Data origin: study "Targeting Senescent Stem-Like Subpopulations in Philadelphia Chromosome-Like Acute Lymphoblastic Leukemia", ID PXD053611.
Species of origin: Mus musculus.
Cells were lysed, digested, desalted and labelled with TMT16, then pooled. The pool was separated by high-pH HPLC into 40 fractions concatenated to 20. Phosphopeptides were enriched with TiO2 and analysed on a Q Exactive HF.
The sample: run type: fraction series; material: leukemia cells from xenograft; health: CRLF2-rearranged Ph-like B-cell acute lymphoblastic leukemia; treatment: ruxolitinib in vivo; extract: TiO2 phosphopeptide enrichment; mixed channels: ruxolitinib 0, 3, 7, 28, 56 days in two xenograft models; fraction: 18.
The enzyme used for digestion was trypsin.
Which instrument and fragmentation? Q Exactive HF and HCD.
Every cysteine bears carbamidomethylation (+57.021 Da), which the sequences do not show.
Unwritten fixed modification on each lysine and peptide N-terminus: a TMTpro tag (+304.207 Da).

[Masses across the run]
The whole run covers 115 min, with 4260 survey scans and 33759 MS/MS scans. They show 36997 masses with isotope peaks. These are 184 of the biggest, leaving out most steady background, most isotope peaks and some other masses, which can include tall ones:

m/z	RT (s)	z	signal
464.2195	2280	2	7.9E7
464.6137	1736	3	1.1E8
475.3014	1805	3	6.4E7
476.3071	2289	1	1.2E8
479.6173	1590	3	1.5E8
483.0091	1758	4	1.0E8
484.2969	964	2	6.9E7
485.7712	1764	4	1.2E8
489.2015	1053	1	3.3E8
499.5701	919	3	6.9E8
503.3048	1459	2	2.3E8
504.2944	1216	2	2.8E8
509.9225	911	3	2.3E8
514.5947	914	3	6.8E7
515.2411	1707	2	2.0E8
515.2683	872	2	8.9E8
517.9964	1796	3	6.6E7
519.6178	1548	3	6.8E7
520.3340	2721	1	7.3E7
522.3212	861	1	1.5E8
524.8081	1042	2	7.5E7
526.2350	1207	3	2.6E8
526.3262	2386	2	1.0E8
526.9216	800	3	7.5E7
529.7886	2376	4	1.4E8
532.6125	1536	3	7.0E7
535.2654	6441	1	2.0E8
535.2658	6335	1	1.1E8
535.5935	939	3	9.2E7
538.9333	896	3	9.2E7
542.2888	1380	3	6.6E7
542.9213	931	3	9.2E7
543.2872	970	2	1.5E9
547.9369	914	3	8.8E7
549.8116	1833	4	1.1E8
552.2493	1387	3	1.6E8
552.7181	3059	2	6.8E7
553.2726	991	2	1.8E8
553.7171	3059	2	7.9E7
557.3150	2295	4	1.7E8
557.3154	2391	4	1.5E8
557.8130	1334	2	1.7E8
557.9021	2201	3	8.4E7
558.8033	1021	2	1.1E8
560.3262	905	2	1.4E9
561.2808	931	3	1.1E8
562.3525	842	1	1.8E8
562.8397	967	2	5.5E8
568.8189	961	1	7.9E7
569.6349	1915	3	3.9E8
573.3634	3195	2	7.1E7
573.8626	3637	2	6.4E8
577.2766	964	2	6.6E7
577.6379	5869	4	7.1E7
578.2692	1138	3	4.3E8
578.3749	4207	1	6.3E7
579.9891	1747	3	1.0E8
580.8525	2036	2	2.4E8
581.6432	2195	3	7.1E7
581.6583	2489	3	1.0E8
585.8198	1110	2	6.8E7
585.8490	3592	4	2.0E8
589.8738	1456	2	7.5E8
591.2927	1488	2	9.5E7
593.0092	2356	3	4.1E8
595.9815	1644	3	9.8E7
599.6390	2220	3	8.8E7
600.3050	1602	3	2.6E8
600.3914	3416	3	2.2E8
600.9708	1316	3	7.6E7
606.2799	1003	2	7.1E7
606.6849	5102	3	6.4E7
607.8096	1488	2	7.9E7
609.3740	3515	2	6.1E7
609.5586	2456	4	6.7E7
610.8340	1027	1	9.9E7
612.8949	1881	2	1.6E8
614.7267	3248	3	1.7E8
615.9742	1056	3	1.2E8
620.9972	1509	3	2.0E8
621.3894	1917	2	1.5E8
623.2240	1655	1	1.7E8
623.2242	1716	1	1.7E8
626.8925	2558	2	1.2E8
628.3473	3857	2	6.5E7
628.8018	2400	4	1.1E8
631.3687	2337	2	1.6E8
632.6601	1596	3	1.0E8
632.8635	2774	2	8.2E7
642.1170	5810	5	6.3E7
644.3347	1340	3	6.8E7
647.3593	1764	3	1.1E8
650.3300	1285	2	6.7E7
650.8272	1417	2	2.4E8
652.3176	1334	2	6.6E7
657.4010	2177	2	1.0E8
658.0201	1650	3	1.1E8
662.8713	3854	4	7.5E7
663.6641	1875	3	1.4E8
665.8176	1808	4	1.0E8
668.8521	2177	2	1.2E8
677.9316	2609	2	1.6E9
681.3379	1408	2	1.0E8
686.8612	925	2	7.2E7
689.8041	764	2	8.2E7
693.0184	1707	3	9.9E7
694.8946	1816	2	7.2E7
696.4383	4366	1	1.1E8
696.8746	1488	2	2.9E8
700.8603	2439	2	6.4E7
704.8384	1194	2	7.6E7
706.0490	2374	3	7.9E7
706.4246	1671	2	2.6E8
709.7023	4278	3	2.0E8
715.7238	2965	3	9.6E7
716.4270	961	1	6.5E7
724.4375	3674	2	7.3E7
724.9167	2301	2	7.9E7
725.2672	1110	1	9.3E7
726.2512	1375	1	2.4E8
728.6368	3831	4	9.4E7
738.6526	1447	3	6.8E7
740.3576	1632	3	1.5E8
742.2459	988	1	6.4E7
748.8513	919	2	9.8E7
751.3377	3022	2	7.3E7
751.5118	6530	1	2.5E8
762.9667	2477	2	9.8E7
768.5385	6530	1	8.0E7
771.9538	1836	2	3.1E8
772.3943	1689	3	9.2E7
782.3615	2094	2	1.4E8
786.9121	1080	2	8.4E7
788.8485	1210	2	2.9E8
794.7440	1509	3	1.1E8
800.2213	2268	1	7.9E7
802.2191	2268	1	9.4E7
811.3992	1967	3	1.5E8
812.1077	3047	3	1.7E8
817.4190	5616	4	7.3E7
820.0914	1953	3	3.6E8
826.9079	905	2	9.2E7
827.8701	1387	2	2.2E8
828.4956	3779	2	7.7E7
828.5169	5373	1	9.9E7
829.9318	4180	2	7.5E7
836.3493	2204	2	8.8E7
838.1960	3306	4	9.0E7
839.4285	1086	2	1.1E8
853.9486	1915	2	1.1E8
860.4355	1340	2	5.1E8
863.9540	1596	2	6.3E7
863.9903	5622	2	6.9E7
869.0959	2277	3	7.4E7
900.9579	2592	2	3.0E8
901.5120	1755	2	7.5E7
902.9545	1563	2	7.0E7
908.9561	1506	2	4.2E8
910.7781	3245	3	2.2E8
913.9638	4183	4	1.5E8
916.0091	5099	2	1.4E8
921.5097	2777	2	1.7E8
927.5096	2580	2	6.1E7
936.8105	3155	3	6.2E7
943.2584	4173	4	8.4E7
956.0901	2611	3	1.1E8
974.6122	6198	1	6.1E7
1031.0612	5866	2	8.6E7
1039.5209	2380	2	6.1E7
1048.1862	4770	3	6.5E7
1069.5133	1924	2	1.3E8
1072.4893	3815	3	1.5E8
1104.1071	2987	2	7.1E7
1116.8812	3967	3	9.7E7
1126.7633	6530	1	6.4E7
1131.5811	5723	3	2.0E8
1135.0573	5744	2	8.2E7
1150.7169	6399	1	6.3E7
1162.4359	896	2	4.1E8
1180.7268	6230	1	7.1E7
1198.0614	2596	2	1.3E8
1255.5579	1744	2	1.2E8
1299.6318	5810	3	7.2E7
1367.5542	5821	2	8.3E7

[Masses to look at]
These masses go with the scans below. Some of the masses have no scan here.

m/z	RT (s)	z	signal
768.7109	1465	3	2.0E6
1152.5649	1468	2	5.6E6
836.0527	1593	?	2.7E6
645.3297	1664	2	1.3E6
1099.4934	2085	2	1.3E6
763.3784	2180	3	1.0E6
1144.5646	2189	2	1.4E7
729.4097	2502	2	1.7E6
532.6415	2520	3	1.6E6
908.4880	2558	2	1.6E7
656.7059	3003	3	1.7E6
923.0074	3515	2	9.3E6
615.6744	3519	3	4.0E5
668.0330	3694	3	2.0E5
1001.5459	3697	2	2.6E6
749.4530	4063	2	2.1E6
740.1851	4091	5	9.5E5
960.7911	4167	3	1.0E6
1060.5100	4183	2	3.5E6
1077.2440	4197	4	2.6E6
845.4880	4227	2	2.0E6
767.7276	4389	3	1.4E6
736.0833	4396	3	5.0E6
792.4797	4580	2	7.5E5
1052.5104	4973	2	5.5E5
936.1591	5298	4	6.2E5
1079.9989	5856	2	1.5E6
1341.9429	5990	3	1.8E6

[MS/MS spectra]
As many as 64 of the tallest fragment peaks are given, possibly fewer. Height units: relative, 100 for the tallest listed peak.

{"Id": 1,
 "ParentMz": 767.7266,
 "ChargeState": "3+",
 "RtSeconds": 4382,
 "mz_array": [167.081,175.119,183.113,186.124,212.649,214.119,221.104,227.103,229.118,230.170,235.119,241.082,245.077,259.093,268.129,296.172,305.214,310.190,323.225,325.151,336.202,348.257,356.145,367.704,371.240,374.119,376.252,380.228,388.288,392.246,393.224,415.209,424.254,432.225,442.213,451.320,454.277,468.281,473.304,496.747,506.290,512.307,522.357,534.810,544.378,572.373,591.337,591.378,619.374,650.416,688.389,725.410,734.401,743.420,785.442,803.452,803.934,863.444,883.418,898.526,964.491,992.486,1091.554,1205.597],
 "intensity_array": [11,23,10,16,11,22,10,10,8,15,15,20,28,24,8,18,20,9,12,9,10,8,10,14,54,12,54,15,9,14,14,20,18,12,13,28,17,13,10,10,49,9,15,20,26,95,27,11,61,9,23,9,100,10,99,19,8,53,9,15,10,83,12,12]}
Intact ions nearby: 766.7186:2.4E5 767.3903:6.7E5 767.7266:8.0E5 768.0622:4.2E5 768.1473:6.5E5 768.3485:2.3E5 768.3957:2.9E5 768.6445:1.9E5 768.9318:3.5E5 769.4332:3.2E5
Peak annotations: nothing assigned
Sequence: no confident match

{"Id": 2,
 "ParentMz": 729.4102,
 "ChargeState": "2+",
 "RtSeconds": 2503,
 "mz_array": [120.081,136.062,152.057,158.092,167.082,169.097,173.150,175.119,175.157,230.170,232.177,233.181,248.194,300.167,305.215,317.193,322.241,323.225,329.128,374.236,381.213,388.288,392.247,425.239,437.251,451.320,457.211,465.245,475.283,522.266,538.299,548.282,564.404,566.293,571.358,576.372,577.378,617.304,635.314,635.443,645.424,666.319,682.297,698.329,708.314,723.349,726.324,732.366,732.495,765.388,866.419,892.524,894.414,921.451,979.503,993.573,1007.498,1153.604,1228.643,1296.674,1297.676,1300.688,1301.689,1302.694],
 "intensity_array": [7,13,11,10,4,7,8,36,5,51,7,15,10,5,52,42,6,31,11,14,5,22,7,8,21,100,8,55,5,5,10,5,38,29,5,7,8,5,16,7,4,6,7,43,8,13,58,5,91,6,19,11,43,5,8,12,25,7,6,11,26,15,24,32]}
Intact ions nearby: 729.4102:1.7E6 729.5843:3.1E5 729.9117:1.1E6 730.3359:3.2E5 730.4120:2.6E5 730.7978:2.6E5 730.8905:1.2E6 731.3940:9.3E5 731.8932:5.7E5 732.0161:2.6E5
Peak annotations: 451.320 (y1) | 564.404 (y2) | 635.443 (y3) | 732.495 (y4) | 892.524 (y5) | 993.573 (y6) | 465.245 (b1) | 566.293 (b2) | 726.324 (b3) | 894.414 (b5) | 1007.498 (b6) | 548.282 (b2-H2O) | 708.314 (b3-H2O) | 437.251 (a1) | 538.299 (a2) | 698.329 (a3) | 866.419 (a5) | 979.503 (a6) | 169.097 (PA internal) | 329.128 (CPA internal) | 305.215 (intact tag)
Sequence: CTCPALK
Confidence: 0.99
Other possibilities: none

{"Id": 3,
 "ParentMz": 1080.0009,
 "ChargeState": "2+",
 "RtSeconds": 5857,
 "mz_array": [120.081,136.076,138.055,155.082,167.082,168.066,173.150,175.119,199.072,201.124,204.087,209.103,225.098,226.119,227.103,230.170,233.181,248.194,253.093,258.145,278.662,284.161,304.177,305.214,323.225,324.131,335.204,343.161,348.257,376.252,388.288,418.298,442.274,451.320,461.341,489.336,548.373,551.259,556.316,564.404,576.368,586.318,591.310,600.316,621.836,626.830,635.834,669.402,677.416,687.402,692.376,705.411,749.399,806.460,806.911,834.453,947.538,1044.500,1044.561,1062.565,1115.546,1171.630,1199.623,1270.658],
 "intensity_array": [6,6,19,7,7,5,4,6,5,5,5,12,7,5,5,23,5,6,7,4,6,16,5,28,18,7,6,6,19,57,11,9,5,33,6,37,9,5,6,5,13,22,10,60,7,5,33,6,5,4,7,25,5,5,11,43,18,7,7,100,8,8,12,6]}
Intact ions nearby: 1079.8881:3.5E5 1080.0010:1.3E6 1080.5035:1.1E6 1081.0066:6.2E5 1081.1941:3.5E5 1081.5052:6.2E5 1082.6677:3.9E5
Peak annotations: 376.252 (b1) | 489.336 (b2) | 576.368 (b3) | 705.411 (b4) | 834.453 (b5) | 947.538 (b6) | 1062.565 (b7) | 1199.623 (b8) | 600.316 (b8++) | 1270.658 (b9) | 635.834 (b9++) | 692.376 (b10++) | 749.399 (b11++) | 806.911 (b12++) | 201.124 (y2-H3PO4) | 687.402 (b4-H2O) | 1044.561 (b7-H2O) | 591.310 (b8-H2O++) | 626.830 (b9-H2O++) | 348.257 (a1) | 461.341 (a2) | 548.373 (a3) | 677.416 (a4) | 806.460 (a5) | 1171.630 (a8) | 209.103 (HA internal) | 225.098 (DH-CO internal) | 253.093 (DH internal) | 324.131 (DHA internal) | 343.161 (LND internal) | 305.214 (intact tag)
Sequence: AISEELDHALNDM[Oxidation]TS[Phospho]I
Confidence: 0.75
Other possibilities: AISEELDHALNDM[Oxidation]T[Phospho]SI [0.25]
Same sequence; the site is what is uncertain.

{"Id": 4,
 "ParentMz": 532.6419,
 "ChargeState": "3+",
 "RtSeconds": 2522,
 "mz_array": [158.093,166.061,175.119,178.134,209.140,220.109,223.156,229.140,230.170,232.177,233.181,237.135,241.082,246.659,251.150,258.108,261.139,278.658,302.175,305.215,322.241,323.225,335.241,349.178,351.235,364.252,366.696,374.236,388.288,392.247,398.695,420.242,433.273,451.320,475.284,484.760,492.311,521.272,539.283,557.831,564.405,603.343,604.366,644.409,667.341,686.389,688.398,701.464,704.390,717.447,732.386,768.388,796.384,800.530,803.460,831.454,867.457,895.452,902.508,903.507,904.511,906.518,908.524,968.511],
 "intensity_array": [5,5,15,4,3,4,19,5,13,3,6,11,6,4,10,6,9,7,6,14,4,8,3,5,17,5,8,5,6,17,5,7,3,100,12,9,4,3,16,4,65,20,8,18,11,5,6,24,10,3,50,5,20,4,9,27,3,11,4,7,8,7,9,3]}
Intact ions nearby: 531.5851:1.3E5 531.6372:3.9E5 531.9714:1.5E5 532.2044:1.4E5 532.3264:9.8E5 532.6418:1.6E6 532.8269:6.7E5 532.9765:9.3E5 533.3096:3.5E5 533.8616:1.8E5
Peak annotations: 451.320 (y1) | 564.405 (y2) | 701.464 (y3) | 351.235 (y3++) | 800.530 (y4) | 392.247 (b1) | 539.283 (b2) | 667.341 (b3) | 796.384 (b4) | 895.452 (b5) | 475.284 (b2-CH4SO) | 521.272 (b2-H2O) | 603.343 (b3-CH4SO) | 732.386 (b4-CH4SO) | 831.454 (b5-CH4SO) | 968.511 (b6-CH4SO) | 364.252 (a1) | 768.388 (a4) | 867.457 (a5) | 209.140 (VH-CO internal) | 223.156 (HI-CO internal) | 237.135 (VH internal) | 251.150 (HI internal) | 258.108 (QE internal) | 305.215 (intact tag)
Sequence: SM[Oxidation]QEVHIK
Confidence: 0.99
Other possibilities: none

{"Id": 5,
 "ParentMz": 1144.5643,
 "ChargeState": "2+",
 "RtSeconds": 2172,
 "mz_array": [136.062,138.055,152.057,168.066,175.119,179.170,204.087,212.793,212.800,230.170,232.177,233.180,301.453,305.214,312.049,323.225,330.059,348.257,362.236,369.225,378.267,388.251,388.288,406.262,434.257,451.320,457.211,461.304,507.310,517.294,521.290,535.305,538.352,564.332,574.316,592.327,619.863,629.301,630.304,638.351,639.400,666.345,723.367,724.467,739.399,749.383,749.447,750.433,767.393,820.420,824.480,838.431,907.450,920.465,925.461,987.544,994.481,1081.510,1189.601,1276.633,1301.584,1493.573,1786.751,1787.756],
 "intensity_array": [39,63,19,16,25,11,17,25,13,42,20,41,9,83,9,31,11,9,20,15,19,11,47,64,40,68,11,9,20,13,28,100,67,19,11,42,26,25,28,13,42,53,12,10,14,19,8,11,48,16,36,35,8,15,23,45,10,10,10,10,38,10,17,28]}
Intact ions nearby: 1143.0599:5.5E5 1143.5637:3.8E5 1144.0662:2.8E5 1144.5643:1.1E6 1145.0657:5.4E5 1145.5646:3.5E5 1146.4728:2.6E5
Peak annotations: 451.320 (y1) | 538.352 (y2) | 639.400 (y3) | 824.480 (y5) | 987.544 (y6) | 1189.601 (y8) | 1276.633 (y9) | 406.262 (b1) | 535.305 (b2) | 666.345 (b3) | 767.393 (b4) | 838.431 (b5) | 925.461 (b6) | 1301.584 (b10) | 749.447 (y4-H2O) | 750.433 (y4-NH3) | 630.304 (y9-NH3++) | 517.294 (b2-H2O) | 749.383 (b4-H2O) | 820.420 (b5-H2O) | 907.450 (b6-H2O) | 994.481 (b7-H2O) | 1081.510 (b8-H2O) | 378.267 (a1) | 507.310 (a2) | 638.351 (a3) | 739.399 (a4) | 305.214 (intact tag)
Sequence: TEMTASSSSDYGQTSK
Confidence: 0.99
Other possibilities: none

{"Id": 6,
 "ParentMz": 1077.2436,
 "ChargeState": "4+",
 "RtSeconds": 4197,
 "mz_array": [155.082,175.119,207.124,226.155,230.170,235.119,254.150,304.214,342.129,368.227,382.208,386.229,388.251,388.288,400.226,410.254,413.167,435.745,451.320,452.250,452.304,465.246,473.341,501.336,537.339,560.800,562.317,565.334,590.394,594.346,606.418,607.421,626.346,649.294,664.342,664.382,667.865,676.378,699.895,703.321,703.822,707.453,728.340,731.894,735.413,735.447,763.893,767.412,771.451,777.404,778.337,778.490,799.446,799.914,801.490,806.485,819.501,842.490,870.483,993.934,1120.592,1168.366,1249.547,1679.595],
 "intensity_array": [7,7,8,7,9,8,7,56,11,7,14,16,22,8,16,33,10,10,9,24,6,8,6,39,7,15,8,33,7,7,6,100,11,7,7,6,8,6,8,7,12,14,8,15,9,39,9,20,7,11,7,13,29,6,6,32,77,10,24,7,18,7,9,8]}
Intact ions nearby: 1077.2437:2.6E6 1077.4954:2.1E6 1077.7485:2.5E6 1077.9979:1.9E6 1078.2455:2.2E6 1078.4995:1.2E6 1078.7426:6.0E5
Peak annotations: 175.119 (y1) | 607.421 (y2) | 304.214 (y2++) | 819.501 (y4) | 410.254 (y4++) | 1120.592 (y7) | 560.800 (y7++) | 452.250 (b1) | 565.334 (b2) | 799.446 (b4) | 400.226 (b4++) | 870.483 (b5) | 435.745 (b5++) | 562.317 (b8++) | 626.346 (b9++) | 763.893 (b11++) | 590.394 (y2-NH3) | 801.490 (y4-H2O) | 993.934 (y15-H3PO4++) | 1249.547 (y20-H3PO4++) | 501.336 (b2-CH4SO) | 735.447 (b4-CH4SO) | 806.485 (b5-CH4SO) | 537.339 (a2) | 771.451 (a4) | 842.490 (a5) | 155.082 (PG internal) | 207.124 (PH-CO internal) | 235.119 (PH internal) | 254.150 (PGV internal) | 342.129 (PED internal) | 382.208 (PGVQ internal) | 413.167 (PEDA internal) | 649.294 (PEDAVH internal)
Sequence: M[Oxidation]LPHAPGVQM[Oxidation]QAIPEDAVHEDS[Phospho]GDEDGEDPDKR
Confidence: 0.90
Other possibilities: none

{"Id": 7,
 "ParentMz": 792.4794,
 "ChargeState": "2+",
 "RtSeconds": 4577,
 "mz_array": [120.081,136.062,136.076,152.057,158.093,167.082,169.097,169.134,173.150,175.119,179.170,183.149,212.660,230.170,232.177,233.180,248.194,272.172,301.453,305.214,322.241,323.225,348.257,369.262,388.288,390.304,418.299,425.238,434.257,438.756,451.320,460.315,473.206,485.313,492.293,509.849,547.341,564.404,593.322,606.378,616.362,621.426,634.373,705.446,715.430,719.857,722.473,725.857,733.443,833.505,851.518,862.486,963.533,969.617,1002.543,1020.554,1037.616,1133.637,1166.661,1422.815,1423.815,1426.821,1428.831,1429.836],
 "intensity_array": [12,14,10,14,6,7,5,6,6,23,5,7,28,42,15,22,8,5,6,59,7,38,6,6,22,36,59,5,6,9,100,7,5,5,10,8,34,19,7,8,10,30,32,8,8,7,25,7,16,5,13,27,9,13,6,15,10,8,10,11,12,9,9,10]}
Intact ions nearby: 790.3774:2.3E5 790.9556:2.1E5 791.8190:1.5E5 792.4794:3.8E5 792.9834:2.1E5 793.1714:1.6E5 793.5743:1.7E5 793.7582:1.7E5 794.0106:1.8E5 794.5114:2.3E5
Peak annotations: 451.320 (y1) | 564.404 (y2) | 621.426 (y3) | 722.473 (y4) | 851.518 (y5) | 1037.616 (y7) | 1166.661 (y8) | 418.299 (b1) | 547.341 (b2) | 634.373 (b3) | 733.443 (b4) | 862.486 (b5) | 963.533 (b6) | 1020.554 (b7) | 1133.637 (b8) | 705.446 (y4-NH3) | 833.505 (y5-H2O) | 616.362 (b3-H2O) | 715.430 (b4-H2O) | 1002.543 (b7-H2O) | 390.304 (a1) | 606.378 (a3) | 305.214 (intact tag)
Sequence: IESVETGLK
Confidence: 0.99
Other possibilities: none

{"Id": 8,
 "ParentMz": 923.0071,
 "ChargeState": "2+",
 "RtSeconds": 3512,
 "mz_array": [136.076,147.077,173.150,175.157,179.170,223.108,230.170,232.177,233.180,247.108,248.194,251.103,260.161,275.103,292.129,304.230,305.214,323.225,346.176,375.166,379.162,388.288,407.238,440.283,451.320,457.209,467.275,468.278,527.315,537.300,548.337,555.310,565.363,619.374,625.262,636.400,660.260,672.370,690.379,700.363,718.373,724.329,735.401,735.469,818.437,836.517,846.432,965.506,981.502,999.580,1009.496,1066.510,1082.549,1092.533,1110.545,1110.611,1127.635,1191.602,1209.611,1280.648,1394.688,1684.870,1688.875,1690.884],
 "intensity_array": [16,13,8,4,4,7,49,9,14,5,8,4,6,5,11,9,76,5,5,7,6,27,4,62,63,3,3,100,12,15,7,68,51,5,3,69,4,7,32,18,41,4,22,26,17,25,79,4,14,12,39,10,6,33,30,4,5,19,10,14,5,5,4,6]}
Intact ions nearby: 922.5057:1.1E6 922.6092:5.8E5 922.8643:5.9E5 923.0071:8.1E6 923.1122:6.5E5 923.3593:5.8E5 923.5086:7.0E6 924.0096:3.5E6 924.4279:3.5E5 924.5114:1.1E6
Peak annotations: 451.320 (y1) | 565.363 (y2) | 636.400 (y3) | 735.469 (y4) | 836.517 (y5) | 999.580 (y6) | 1127.635 (y7) | 468.278 (b1) | 555.310 (b2) | 718.373 (b3) | 846.432 (b4) | 1009.496 (b5) | 1110.545 (b6) | 1209.611 (b7) | 1280.648 (b8) | 1394.688 (b9) | 548.337 (y2-NH3) | 619.374 (y3-NH3) | 1110.611 (y7-NH3) | 537.300 (b2-H2O) | 700.363 (b3-H2O) | 1092.533 (b6-H2O) | 1191.602 (b7-H2O) | 440.283 (a1) | 527.315 (a2) | 690.379 (a3) | 818.437 (a4) | 981.502 (a5) | 1082.549 (a6) | 223.108 (SY-CO internal) | 251.103 (SY internal) | 292.129 (YQ internal) | 379.162 (SYQ internal) | 136.076 (immonium Y) | 305.214 (intact tag)
Sequence: YSYQYTVANK
Confidence: 0.99
Other possibilities: none

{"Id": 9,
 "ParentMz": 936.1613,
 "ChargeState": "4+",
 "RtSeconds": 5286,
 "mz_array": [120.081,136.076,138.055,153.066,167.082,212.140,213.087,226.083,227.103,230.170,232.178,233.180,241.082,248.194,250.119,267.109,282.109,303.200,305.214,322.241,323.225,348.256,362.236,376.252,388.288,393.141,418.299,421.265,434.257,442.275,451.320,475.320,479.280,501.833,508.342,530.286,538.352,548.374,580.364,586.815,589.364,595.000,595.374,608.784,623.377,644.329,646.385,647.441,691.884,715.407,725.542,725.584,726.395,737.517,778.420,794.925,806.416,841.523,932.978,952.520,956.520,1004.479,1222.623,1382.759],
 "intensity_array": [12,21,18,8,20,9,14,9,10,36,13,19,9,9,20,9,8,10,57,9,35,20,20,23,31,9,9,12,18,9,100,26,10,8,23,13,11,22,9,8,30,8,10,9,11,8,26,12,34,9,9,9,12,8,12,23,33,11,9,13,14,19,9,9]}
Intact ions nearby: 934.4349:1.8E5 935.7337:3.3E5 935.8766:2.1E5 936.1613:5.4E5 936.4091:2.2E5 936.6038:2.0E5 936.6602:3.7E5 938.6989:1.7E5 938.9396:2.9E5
Peak annotations: 451.320 (y1) | 538.352 (y2) | 841.523 (y4) | 421.265 (y4++) | 586.815 (y7++) | 1382.759 (y9) | 691.884 (y9++) | 362.236 (b1) | 475.320 (b2) | 589.364 (b3) | 646.385 (b4) | 806.416 (b5) | 726.395 (y10-H3PO4++) | 794.925 (y11-H3PO4++) | 932.978 (y13-H3PO4++) | 1004.479 (b7-H3PO4) | 778.420 (a5) | 120.081 (immonium F) | 136.076 (immonium Y) | 305.214 (intact tag)
Sequence: GLNGCES[Phospho]PDADDYFEHS[Phospho]PLSEDRFSK isolated at M+1
Confidence: 0.99
Other possibilities: none

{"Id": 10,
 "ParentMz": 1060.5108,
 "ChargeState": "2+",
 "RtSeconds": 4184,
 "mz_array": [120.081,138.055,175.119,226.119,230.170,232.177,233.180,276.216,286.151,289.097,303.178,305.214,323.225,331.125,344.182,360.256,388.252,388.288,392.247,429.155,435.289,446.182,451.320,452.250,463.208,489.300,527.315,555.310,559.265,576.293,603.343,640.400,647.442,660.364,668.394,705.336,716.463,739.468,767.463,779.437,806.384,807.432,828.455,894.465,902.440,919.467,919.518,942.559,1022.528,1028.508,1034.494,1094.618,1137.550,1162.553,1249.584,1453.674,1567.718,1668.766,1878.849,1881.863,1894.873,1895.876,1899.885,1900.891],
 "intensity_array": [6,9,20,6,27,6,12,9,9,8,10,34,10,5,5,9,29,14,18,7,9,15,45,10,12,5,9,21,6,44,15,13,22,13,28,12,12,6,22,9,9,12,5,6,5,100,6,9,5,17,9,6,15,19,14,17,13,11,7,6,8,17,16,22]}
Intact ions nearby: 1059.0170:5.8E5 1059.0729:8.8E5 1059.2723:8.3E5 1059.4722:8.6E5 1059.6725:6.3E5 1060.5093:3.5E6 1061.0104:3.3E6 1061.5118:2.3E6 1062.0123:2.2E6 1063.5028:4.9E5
Peak annotations: 175.119 (y1) | 303.178 (y2) | 463.208 (y3) | 576.293 (y4) | 705.336 (y5) | 806.384 (y6) | 919.467 (y7) | 1034.494 (y8) | 1162.553 (y10) | 1249.584 (y11) | 1453.674 (y13) | 1567.718 (y14) | 1668.766 (y15) | 452.250 (b1) | 286.151 (y2-NH3) | 446.182 (y3-NH3) | 559.265 (y4-NH3) | 902.440 (y7-NH3) | 489.300 (b2-CH4SO) | 603.343 (b3-CH4SO) | 660.364 (b4-CH4SO) | 807.432 (b5-CH4SO) | 894.465 (b6-CH4SO) | 1022.528 (b8-CH4SO) | 1137.550 (b9-CH4SO) | 1028.508 (precursor-CH4SO++) | 331.125 (SGAD internal) | 344.182 (LTE internal) | 120.081 (immonium F) | 305.214 (intact tag)
Sequence: M[Oxidation]TNGFSGADLTEICQR
Confidence: 0.99
Other possibilities: none

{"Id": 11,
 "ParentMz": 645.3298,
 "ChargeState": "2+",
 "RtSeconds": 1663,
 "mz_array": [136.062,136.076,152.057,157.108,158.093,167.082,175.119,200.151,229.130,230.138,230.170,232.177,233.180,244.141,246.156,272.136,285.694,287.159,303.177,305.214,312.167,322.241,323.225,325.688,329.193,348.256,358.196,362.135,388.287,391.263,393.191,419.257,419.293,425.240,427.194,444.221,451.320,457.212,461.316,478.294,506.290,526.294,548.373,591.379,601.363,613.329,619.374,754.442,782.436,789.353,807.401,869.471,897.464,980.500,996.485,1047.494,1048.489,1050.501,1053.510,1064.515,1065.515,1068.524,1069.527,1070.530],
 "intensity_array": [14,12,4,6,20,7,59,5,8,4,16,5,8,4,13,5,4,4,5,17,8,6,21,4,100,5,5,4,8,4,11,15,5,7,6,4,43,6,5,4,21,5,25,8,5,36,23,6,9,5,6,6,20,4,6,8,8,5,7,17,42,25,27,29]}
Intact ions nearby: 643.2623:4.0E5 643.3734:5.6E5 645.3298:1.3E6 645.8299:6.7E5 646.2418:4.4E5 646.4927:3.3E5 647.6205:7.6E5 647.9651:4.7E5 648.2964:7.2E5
Peak annotations: 175.119 (y1) | 246.156 (y2) | 393.191 (y3) | 419.257 (b1) | 506.290 (b2) | 619.374 (b3) | 782.436 (b4) | 897.464 (b5) | 157.108 (y1-H2O) | 158.093 (y1-NH3) | 229.130 (y2-NH3) | 329.193 (y3-CH4SO) | 444.221 (y4-CH4SO) | 807.401 (y7-CH4SO) | 427.194 (y7-H2O++) | 601.363 (b3-H2O) | 980.500 (b6-CH4SO) | 391.263 (a1) | 478.294 (a2) | 591.379 (a3) | 754.442 (a4) | 869.471 (a5) | 613.329 (precursor-CH4SO++) | 136.076 (immonium Y) | 305.214 (intact tag)
Sequence: NSLYDM[Oxidation]AR
Confidence: 0.99
Other possibilities: none

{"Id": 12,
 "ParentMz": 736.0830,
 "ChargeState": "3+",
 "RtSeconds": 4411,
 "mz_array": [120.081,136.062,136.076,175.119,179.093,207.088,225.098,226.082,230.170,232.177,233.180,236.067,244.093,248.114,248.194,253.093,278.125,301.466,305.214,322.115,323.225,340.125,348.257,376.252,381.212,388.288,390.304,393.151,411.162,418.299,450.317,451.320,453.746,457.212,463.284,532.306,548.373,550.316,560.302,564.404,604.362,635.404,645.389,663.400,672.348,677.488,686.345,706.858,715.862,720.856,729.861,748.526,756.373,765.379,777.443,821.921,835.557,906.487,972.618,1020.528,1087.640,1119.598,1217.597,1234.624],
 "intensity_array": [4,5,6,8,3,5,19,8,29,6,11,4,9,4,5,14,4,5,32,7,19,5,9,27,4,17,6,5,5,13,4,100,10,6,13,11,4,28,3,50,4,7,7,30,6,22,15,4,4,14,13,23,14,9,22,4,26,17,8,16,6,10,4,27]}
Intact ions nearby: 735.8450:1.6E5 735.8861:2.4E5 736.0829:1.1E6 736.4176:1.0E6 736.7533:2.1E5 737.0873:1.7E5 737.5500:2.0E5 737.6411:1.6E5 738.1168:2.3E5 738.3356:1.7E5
Peak annotations: 451.320 (y1) | 564.404 (y2) | 677.488 (y3) | 748.526 (y4) | 835.557 (y5) | 972.618 (y6) | 1087.640 (y7) | 376.252 (b1) | 463.284 (b2) | 550.316 (b3) | 663.400 (b4) | 777.443 (b5) | 906.487 (b6) | 1020.528 (b7) | 1119.598 (b8) | 1234.624 (b9) | 686.345 (b10++) | 729.861 (b11++) | 765.379 (b12++) | 821.921 (b13++) | 532.306 (b3-H2O) | 645.389 (b4-H2O) | 1217.597 (b9-NH3) | 720.856 (b11-H2O++) | 756.373 (b12-H2O++) | 348.257 (a1) | 635.404 (a4) | 207.088 (HS-H2O internal) | 225.098 (HS internal) | 226.082 (NE-H2O internal) | 244.093 (NE internal) | 253.093 (DH internal) | 322.115 (DHS-H2O internal) | 340.125 (DHS internal) | 411.162 (DHSA internal) | 305.214 (intact tag)
Sequence: ASSLNENVDHSALLK
Confidence: 0.99
Other possibilities: none

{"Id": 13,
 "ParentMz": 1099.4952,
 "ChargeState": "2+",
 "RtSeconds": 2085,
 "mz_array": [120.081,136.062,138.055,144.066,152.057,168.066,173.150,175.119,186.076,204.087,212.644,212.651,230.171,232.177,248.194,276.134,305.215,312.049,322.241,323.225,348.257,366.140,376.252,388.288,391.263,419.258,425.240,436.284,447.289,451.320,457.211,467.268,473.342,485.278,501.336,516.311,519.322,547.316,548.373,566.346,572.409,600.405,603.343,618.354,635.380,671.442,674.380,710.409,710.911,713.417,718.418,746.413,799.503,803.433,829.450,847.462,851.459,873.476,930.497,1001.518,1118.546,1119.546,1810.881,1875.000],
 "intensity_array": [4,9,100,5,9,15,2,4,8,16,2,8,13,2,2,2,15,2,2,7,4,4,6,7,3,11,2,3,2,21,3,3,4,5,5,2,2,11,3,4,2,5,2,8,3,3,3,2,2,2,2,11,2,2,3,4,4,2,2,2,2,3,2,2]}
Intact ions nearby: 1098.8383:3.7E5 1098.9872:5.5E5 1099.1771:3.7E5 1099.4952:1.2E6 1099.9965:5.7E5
Peak annotations: 451.320 (y1) | 566.346 (y2) | 713.417 (y3) | 419.258 (b1) | 547.316 (b2) | 618.354 (b3) | 746.413 (b4) | 847.462 (b5) | 829.450 (b5-H2O) | 391.263 (a1) | 519.322 (a2) | 718.418 (a4) | 120.081 (immonium F) | 305.215 (intact tag)
Sequence: NQAQTSS[Phospho]ES[Phospho]SFDK isolated at M+1
Confidence: 0.20
Other possibilities: NQAQTSS[Phospho]ESS[Phospho]FDK isolated at M+1 [0.15]; NQAQTS[Phospho]SES[Phospho]SFDK isolated at M+1 [0.15]; NQAQTS[Phospho]SESS[Phospho]FDK isolated at M+1 [0.15]
Same sequence; the site is what is uncertain.

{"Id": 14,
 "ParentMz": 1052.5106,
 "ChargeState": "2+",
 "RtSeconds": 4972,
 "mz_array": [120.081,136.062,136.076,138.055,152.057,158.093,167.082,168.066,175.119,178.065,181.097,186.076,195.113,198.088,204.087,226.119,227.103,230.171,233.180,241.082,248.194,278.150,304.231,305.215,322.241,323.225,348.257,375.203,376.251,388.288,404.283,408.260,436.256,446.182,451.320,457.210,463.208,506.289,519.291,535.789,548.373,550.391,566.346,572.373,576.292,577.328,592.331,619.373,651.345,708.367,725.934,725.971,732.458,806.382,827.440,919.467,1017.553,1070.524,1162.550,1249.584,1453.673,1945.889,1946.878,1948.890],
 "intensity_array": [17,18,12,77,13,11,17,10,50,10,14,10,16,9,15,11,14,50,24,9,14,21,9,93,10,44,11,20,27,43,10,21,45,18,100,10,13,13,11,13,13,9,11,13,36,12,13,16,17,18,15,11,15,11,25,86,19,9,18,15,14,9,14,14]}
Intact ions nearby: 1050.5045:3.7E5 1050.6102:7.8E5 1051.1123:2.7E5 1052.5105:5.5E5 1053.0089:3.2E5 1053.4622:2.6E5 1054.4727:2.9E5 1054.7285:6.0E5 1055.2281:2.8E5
Against scan 10, this peptide measures about 16.00 Da lighter. Shared peaks include scan 10's y1, y3, y4, y6, y7, y10, y11 and y13. Shifted by that mass: that scan's b1 to 436.256.
Peak annotations: 175.119 (y1) | 463.208 (y3) | 576.292 (y4) | 806.382 (y6) | 919.467 (y7) | 1162.550 (y10) | 1249.584 (y11) | 1453.673 (y13) | 436.256 (b1) | 651.345 (b3) | 708.367 (b4) | 1070.524 (b8) | 158.093 (y1-NH3) | 446.182 (y3-NH3) | 519.291 (b2-H2O) | 408.260 (a1) | 120.081 (immonium F) | 305.215 (intact tag)
Sequence: MTNGFSGADLTEICQR
Confidence: 0.99
Other possibilities: none

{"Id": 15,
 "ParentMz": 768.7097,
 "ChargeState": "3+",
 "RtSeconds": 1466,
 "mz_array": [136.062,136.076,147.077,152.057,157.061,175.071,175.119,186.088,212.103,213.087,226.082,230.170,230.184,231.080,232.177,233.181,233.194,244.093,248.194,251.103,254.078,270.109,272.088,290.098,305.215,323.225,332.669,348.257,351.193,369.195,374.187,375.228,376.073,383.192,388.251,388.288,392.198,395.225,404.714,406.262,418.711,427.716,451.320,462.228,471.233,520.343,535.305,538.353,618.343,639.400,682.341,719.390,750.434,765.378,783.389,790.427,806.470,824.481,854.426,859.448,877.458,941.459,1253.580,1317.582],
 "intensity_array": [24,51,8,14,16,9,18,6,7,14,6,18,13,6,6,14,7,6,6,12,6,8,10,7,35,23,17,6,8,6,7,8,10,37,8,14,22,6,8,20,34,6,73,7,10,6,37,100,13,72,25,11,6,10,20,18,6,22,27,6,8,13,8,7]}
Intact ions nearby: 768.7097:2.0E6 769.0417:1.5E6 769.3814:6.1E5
Compared with scan 5, the neutral mass is about 15.99 Da heavier. Recurring here: that scan's b1, b2, y1, y2, y3 and y5. Moved by the same mass: scan 5's b3 to 682.341, b4 to 783.389, b5 to 854.426, b6 to 941.459, b10 to 1317.582.
Peak annotations: 451.320 (y1) | 538.353 (y2) | 639.400 (y3) | 824.481 (y5) | 406.262 (b1) | 535.305 (b2) | 682.341 (b3) | 783.389 (b4) | 854.426 (b5) | 941.459 (b6) | 1317.582 (b10) | 520.343 (y2-H2O) | 750.434 (y4-NH3) | 375.228 (y4-H2O++) | 806.470 (y5-H2O) | 618.343 (b3-CH4SO) | 719.390 (b4-CH4SO) | 765.378 (b4-H2O) | 790.427 (b5-CH4SO) | 877.458 (b6-CH4SO) | 1253.580 (b10-CH4SO) | 147.077 (SS-CO internal) | 157.061 (SS-H2O internal) | 175.071 (SS internal) | 186.088 (GQ internal) | 272.088 (SSD-H2O internal) | 290.098 (SSD internal) | 136.076 (immonium Y) | 305.215 (intact tag)
Sequence: TEM[Oxidation]TASSSSDYGQTSK
Confidence: 0.99
Other possibilities: none

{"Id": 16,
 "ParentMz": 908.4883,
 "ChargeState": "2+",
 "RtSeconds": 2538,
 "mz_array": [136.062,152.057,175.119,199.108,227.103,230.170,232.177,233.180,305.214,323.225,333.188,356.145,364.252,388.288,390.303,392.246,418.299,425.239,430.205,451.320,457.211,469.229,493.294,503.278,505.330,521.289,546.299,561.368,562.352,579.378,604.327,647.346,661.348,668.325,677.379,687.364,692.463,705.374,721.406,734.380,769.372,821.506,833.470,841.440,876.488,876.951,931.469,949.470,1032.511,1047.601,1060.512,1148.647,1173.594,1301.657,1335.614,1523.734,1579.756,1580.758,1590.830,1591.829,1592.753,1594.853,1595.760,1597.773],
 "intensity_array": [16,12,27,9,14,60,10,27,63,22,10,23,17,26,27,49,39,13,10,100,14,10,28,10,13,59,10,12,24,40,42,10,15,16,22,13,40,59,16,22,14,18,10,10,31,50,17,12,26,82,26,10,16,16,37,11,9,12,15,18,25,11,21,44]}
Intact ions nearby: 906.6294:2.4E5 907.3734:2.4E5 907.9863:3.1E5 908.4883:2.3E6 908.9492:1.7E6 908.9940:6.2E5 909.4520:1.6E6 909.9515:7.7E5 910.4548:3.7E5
Peak annotations: 451.320 (y1) | 579.378 (y2) | 692.463 (y3) | 821.506 (y4) | 1047.601 (y6) | 1148.647 (y7) | 392.246 (b1) | 521.289 (b2) | 668.325 (b3) | 769.372 (b4) | 561.368 (y2-H2O) | 562.352 (y2-NH3) | 503.278 (b2-H2O) | 604.327 (b3-CH4SO) | 705.374 (b4-CH4SO) | 931.469 (b6-CH4SO) | 1060.512 (b7-CH4SO) | 1173.594 (b8-CH4SO) | 1301.657 (b9-CH4SO) | 364.252 (a1) | 493.294 (a2) | 876.488 (precursor-CH4SO++) | 356.145 (PEE internal) | 469.229 (PEEL internal) | 305.214 (intact tag)
Sequence: SEM[Oxidation]TPEELQK
Confidence: 0.99
Other possibilities: none
Further peaks fit a co-eluting peptide: LSSEM[Oxidation]NTSTVNSAR (2+, m/z 908.96): 175.119 (y1) | 333.188 (y3) | 505.330 (b2) | 546.299 (y5) | 647.346 (y6) | 721.406 (b4) | 734.380 (y7) | 949.470 (y9)

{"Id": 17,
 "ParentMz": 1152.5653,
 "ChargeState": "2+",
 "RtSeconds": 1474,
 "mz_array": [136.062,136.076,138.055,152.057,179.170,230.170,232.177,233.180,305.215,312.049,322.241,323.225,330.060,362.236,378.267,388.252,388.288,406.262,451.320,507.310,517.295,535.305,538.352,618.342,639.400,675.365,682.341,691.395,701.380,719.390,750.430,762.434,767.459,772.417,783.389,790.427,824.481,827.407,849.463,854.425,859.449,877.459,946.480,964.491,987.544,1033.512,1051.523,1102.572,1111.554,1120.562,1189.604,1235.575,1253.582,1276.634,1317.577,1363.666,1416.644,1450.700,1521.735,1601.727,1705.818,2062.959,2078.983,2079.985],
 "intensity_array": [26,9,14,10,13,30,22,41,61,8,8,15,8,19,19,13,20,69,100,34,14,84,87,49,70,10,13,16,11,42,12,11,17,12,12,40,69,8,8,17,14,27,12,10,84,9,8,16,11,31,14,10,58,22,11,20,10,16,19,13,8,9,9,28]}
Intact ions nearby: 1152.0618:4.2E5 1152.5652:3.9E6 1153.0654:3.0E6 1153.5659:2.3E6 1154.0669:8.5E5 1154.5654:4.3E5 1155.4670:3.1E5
Same neutral mass as scan 15, in a different charge state and at about the same time. Shared peaks include scan 15's b3, b4, b5, b10, y1, y2, y3 and y5.
Peak annotations: 451.320 (y1) | 538.352 (y2) | 639.400 (y3) | 767.459 (y4) | 824.481 (y5) | 987.544 (y6) | 1102.572 (y7) | 1189.604 (y8) | 1276.634 (y9) | 1363.666 (y10) | 1450.700 (y11) | 1521.735 (y12) | 406.262 (b1) | 535.305 (b2) | 682.341 (b3) | 783.389 (b4) | 854.425 (b5) | 1317.577 (b10) | 750.430 (y4-NH3) | 1705.818 (y14-CH4SO) | 517.295 (b2-H2O) | 618.342 (b3-CH4SO) | 719.390 (b4-CH4SO) | 790.427 (b5-CH4SO) | 877.459 (b6-CH4SO) | 964.491 (b7-CH4SO) | 1051.523 (b8-CH4SO) | 1253.582 (b10-CH4SO) | 1416.644 (b11-CH4SO) | 1601.727 (b13-CH4SO) | 378.267 (a1) | 507.310 (a2) | 1120.562 (precursor-CH4SO++) | 136.076 (immonium Y) | 305.215 (intact tag)
Sequence: TEM[Oxidation]TASSSSDYGQTSK
Confidence: 0.99
Other possibilities: none

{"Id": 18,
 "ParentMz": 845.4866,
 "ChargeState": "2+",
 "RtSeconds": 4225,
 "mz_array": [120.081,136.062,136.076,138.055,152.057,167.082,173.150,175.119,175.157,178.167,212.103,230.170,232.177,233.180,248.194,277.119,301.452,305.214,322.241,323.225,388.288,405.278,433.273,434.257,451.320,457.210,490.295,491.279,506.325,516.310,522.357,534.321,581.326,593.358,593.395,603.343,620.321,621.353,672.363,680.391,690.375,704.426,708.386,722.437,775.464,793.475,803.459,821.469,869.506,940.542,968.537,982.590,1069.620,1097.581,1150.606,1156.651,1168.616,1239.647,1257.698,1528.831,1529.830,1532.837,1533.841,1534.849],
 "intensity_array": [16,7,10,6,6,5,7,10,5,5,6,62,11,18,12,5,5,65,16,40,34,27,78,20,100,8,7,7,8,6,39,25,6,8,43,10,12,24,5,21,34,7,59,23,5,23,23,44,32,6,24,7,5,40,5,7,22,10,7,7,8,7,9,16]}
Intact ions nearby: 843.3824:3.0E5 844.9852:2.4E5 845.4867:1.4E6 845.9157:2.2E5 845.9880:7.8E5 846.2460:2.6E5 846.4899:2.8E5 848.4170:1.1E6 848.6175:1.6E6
Peak annotations: 451.320 (y1) | 522.357 (y2) | 593.395 (y3) | 722.437 (y4) | 869.506 (y5) | 982.590 (y6) | 1069.620 (y7) | 1156.651 (y8) | 1257.698 (y9) | 433.273 (b1) | 534.321 (b2) | 621.353 (b3) | 708.386 (b4) | 821.469 (b5) | 968.537 (b6) | 1097.581 (b7) | 1168.616 (b8) | 1239.647 (b9) | 704.426 (y4-H2O) | 516.310 (b2-H2O) | 603.343 (b3-H2O) | 690.375 (b4-H2O) | 803.459 (b5-H2O) | 1150.606 (b8-H2O) | 405.278 (a1) | 506.325 (a2) | 593.358 (a3) | 680.391 (a4) | 793.475 (a5) | 940.542 (a6) | 277.119 (FE internal) | 120.081 (immonium F) | 305.214 (intact tag)
Sequence: QTSSIFEAAK
Confidence: 0.99
Other possibilities: none

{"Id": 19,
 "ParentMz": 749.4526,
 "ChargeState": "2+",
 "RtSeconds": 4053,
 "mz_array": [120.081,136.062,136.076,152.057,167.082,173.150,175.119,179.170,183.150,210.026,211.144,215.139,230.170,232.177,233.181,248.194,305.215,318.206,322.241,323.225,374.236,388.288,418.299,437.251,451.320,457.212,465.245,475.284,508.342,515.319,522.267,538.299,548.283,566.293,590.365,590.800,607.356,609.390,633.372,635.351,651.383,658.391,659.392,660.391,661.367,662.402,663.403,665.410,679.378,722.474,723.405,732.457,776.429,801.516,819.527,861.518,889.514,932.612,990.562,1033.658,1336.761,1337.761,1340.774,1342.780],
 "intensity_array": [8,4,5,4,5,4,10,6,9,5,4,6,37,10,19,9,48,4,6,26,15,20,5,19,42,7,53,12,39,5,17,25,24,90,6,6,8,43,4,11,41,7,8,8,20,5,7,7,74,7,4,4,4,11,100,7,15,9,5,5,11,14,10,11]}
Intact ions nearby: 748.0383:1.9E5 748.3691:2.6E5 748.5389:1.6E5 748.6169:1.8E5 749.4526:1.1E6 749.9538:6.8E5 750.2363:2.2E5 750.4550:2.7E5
Peak annotations: 451.320 (y1) | 508.342 (y2) | 609.390 (y3) | 722.474 (y4) | 819.527 (y5) | 932.612 (y6) | 1033.658 (y7) | 465.245 (b1) | 566.293 (b2) | 679.378 (b3) | 776.429 (b4) | 889.514 (b5) | 990.562 (b6) | 801.516 (y5-H2O) | 548.283 (b2-H2O) | 661.367 (b3-H2O) | 437.251 (a1) | 538.299 (a2) | 651.383 (a3) | 861.518 (a5) | 183.150 (LP-CO internal) | 211.144 (LP internal) | 215.139 (TL internal) | 305.215 (intact tag)
Sequence: CTLPLTGK
Confidence: 0.99
Other possibilities: none

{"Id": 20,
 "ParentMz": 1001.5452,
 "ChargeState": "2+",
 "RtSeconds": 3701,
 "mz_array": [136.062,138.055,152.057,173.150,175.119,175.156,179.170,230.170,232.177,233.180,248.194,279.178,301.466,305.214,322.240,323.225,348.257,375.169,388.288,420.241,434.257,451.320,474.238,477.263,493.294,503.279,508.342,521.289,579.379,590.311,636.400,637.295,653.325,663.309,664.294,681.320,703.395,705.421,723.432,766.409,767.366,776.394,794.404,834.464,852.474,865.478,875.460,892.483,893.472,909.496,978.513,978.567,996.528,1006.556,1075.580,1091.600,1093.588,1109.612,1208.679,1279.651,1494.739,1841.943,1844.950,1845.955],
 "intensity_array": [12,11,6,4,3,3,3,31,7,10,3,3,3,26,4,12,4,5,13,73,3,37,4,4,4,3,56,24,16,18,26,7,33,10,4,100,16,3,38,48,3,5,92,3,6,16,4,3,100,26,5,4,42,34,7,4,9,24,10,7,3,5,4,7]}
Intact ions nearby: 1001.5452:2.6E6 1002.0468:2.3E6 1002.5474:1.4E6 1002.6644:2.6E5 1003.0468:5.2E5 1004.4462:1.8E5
Peak annotations: 451.320 (y1) | 508.342 (y2) | 579.379 (y3) | 636.400 (y4) | 723.432 (y5) | 852.474 (y6) | 909.496 (y7) | 996.528 (y8) | 1109.612 (y9) | 1208.679 (y10) | 420.241 (b1) | 521.289 (b2) | 681.320 (b3) | 794.404 (b4) | 893.472 (b5) | 1006.556 (b6) | 1093.588 (b7) | 1279.651 (b9) | 1494.739 (b12) | 705.421 (y5-H2O) | 834.464 (y6-H2O) | 978.513 (y8-H2O) | 1091.600 (y9-H2O) | 503.279 (b2-H2O) | 663.309 (b3-H2O) | 776.394 (b4-H2O) | 875.460 (b5-H2O) | 1075.580 (b7-H2O) | 493.294 (a2) | 653.325 (a3) | 766.409 (a4) | 865.478 (a5) | 978.567 (a6) | 375.169 (TCI internal) | 474.238 (TCIV internal) | 305.214 (intact tag)
Sequence: DTCIVISGESGAGK
Confidence: 0.99
Other possibilities: none

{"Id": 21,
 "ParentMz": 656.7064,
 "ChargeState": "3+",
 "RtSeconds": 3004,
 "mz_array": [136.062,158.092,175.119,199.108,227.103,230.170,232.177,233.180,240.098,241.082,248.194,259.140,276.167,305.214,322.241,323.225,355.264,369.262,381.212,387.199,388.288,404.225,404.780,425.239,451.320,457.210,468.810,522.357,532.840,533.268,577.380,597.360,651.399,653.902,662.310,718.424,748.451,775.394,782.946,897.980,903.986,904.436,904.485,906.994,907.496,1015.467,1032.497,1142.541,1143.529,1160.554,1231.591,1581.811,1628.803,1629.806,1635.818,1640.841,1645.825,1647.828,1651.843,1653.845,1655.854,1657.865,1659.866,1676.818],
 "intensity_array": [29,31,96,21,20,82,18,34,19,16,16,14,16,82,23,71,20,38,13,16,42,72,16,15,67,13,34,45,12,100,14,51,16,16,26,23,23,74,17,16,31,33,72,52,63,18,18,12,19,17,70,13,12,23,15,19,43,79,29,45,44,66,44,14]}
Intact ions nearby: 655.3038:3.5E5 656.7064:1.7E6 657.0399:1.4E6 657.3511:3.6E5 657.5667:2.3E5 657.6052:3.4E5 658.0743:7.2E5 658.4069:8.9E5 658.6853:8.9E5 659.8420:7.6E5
Peak annotations: 175.119 (y1) | 276.167 (y2) | 404.225 (y3) | 533.268 (y4) | 662.310 (y5) | 775.394 (y6) | 904.436 (y7) | 1032.497 (y8) | 1160.554 (y9) | 1231.591 (y10) | 369.262 (b1++) | 404.780 (b2++) | 468.810 (b3++) | 532.840 (b4++) | 597.360 (b5++) | 653.902 (b6++) | 718.424 (b7++) | 782.946 (b8++) | 158.092 (y1-NH3) | 259.140 (y2-NH3) | 387.199 (y3-NH3) | 1015.467 (y8-NH3) | 1142.541 (y9-H2O) | 1143.529 (y9-NH3) | 305.214 (intact tag)
Sequence: KAQQELEEQTR
Confidence: 0.99
Other possibilities: none

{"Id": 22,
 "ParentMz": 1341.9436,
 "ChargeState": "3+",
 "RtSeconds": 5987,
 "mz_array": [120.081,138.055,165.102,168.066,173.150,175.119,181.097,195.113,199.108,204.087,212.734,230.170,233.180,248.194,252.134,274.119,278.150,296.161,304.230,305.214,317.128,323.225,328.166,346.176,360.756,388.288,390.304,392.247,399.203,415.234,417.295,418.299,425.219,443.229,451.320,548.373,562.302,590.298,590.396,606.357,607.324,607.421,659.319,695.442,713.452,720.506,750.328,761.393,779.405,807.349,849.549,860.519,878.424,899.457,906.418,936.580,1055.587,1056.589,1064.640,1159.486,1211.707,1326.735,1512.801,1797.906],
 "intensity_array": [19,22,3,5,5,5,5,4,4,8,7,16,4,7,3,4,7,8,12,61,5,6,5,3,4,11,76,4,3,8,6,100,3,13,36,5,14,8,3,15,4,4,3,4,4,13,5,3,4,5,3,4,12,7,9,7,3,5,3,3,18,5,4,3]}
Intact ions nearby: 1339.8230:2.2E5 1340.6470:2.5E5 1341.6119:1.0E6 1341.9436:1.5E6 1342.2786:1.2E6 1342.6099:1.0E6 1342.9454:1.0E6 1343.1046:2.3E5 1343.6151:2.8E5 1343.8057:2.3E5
Peak annotations: 451.320 (y1) | 607.421 (y2) | 720.506 (y3) | 360.756 (y3++) | 849.549 (y4) | 936.580 (y5) | 1064.640 (y6) | 1211.707 (y7) | 606.357 (y7++) | 1326.735 (y8) | 1512.801 (y10) | 1797.906 (y13) | 899.457 (y13++) | 418.299 (b1) | 713.452 (b4) | 860.519 (b5) | 590.396 (y2-NH3) | 695.442 (b4-H2O) | 390.304 (a1) | 181.097 (PT-H2O internal) | 195.113 (PP internal) | 199.108 (PT internal) | 278.150 (PPT-H2O internal) | 296.161 (PPT internal) | 317.128 (CGV internal) | 328.166 (PTF-H2O internal) | 346.176 (PTF internal) | 443.229 (PPTF internal) | 590.298 (PPTFF internal) | 750.328 (PPTFFC internal) | 120.081 (immonium F) | 305.214 (intact tag)
Sequence: LPPTFFCGVCS[Phospho]DTDEDNGNGEDFQSELRK isolated at M+1
Confidence: 0.60
Other possibilities: LPPTFFCGVCSDT[Phospho]DEDNGNGEDFQSELRK isolated at M+1 [0.30]
Same sequence; the site is what is uncertain.

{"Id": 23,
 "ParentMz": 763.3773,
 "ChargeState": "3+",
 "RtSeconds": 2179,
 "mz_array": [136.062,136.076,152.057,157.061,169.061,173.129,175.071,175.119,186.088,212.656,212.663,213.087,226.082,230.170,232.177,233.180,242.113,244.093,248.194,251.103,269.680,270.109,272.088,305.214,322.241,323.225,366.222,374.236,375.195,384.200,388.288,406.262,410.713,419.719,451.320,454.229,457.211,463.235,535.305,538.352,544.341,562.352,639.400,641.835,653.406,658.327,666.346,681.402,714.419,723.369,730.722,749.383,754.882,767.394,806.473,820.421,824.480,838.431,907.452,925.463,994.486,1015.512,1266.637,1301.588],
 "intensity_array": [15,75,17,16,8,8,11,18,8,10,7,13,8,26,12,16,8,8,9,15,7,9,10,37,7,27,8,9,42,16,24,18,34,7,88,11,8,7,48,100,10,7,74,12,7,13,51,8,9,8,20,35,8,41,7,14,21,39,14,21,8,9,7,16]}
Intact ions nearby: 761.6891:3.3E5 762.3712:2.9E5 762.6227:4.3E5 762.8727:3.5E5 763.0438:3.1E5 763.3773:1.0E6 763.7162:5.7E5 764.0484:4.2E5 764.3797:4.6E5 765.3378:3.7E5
Same neutral mass as scan 5, in a different charge state and at about the same time. Shared peaks include that scan's b4, b5, b6, b10, y1, y2, y3 and y5.
Peak annotations: 451.320 (y1) | 538.352 (y2) | 269.680 (y2++) | 639.400 (y3) | 824.480 (y5) | 406.262 (b1) | 535.305 (b2) | 666.346 (b3) | 767.394 (b4) | 838.431 (b5) | 925.463 (b6) | 1301.588 (b10) | 806.473 (y5-H2O) | 749.383 (b4-H2O) | 820.421 (b5-H2O) | 907.452 (b6-H2O) | 994.486 (b7-H2O) | 157.061 (SS-H2O internal) | 175.071 (SS internal) | 186.088 (GQ internal) | 136.076 (immonium Y) | 305.214 (intact tag)
Sequence: TEMTASSSSDYGQTSK
Confidence: 0.99
Other possibilities: none

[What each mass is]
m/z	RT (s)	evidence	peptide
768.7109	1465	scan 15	TEM[Oxidation]TASSSSDYGQTSK
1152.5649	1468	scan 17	TEM[Oxidation]TASSSSDYGQTSK
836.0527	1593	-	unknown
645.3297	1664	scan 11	NSLYDM[Oxidation]AR
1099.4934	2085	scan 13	NQAQTSS[Phospho]ES[Phospho]SFDK isolated at M+1 (only a guess)
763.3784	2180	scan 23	TEMTASSSSDYGQTSK
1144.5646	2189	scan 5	TEMTASSSSDYGQTSK
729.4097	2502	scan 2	CTCPALK
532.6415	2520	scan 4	SM[Oxidation]QEVHIK
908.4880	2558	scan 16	SEM[Oxidation]TPEELQK
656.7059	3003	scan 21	KAQQELEEQTR
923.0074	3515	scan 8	YSYQYTVANK
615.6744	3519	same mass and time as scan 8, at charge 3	YSYQYTVANK
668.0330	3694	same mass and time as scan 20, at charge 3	DTCIVISGESGAGK
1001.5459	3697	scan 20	DTCIVISGESGAGK
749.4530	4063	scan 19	CTLPLTGK
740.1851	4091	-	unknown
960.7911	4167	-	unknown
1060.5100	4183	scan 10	M[Oxidation]TNGFSGADLTEICQR
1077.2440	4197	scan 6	M[Oxidation]LPHAPGVQM[Oxidation]QAIPEDAVHEDS[Phospho]GDEDGEDPDKR
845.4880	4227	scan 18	QTSSIFEAAK
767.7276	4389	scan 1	unknown
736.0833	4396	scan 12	ASSLNENVDHSALLK
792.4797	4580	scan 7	IESVETGLK
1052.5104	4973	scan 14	MTNGFSGADLTEICQR
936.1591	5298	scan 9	GLNGCES[Phospho]PDADDYFEHS[Phospho]PLSEDRFSK isolated at M+1
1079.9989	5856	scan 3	AISEELDHALNDM[Oxidation]TS[Phospho]I (site uncertain)
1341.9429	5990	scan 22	LPPTFFCGVCS[Phospho]DTDEDNGNGEDFQSELRK isolated at M+1 (site uncertain)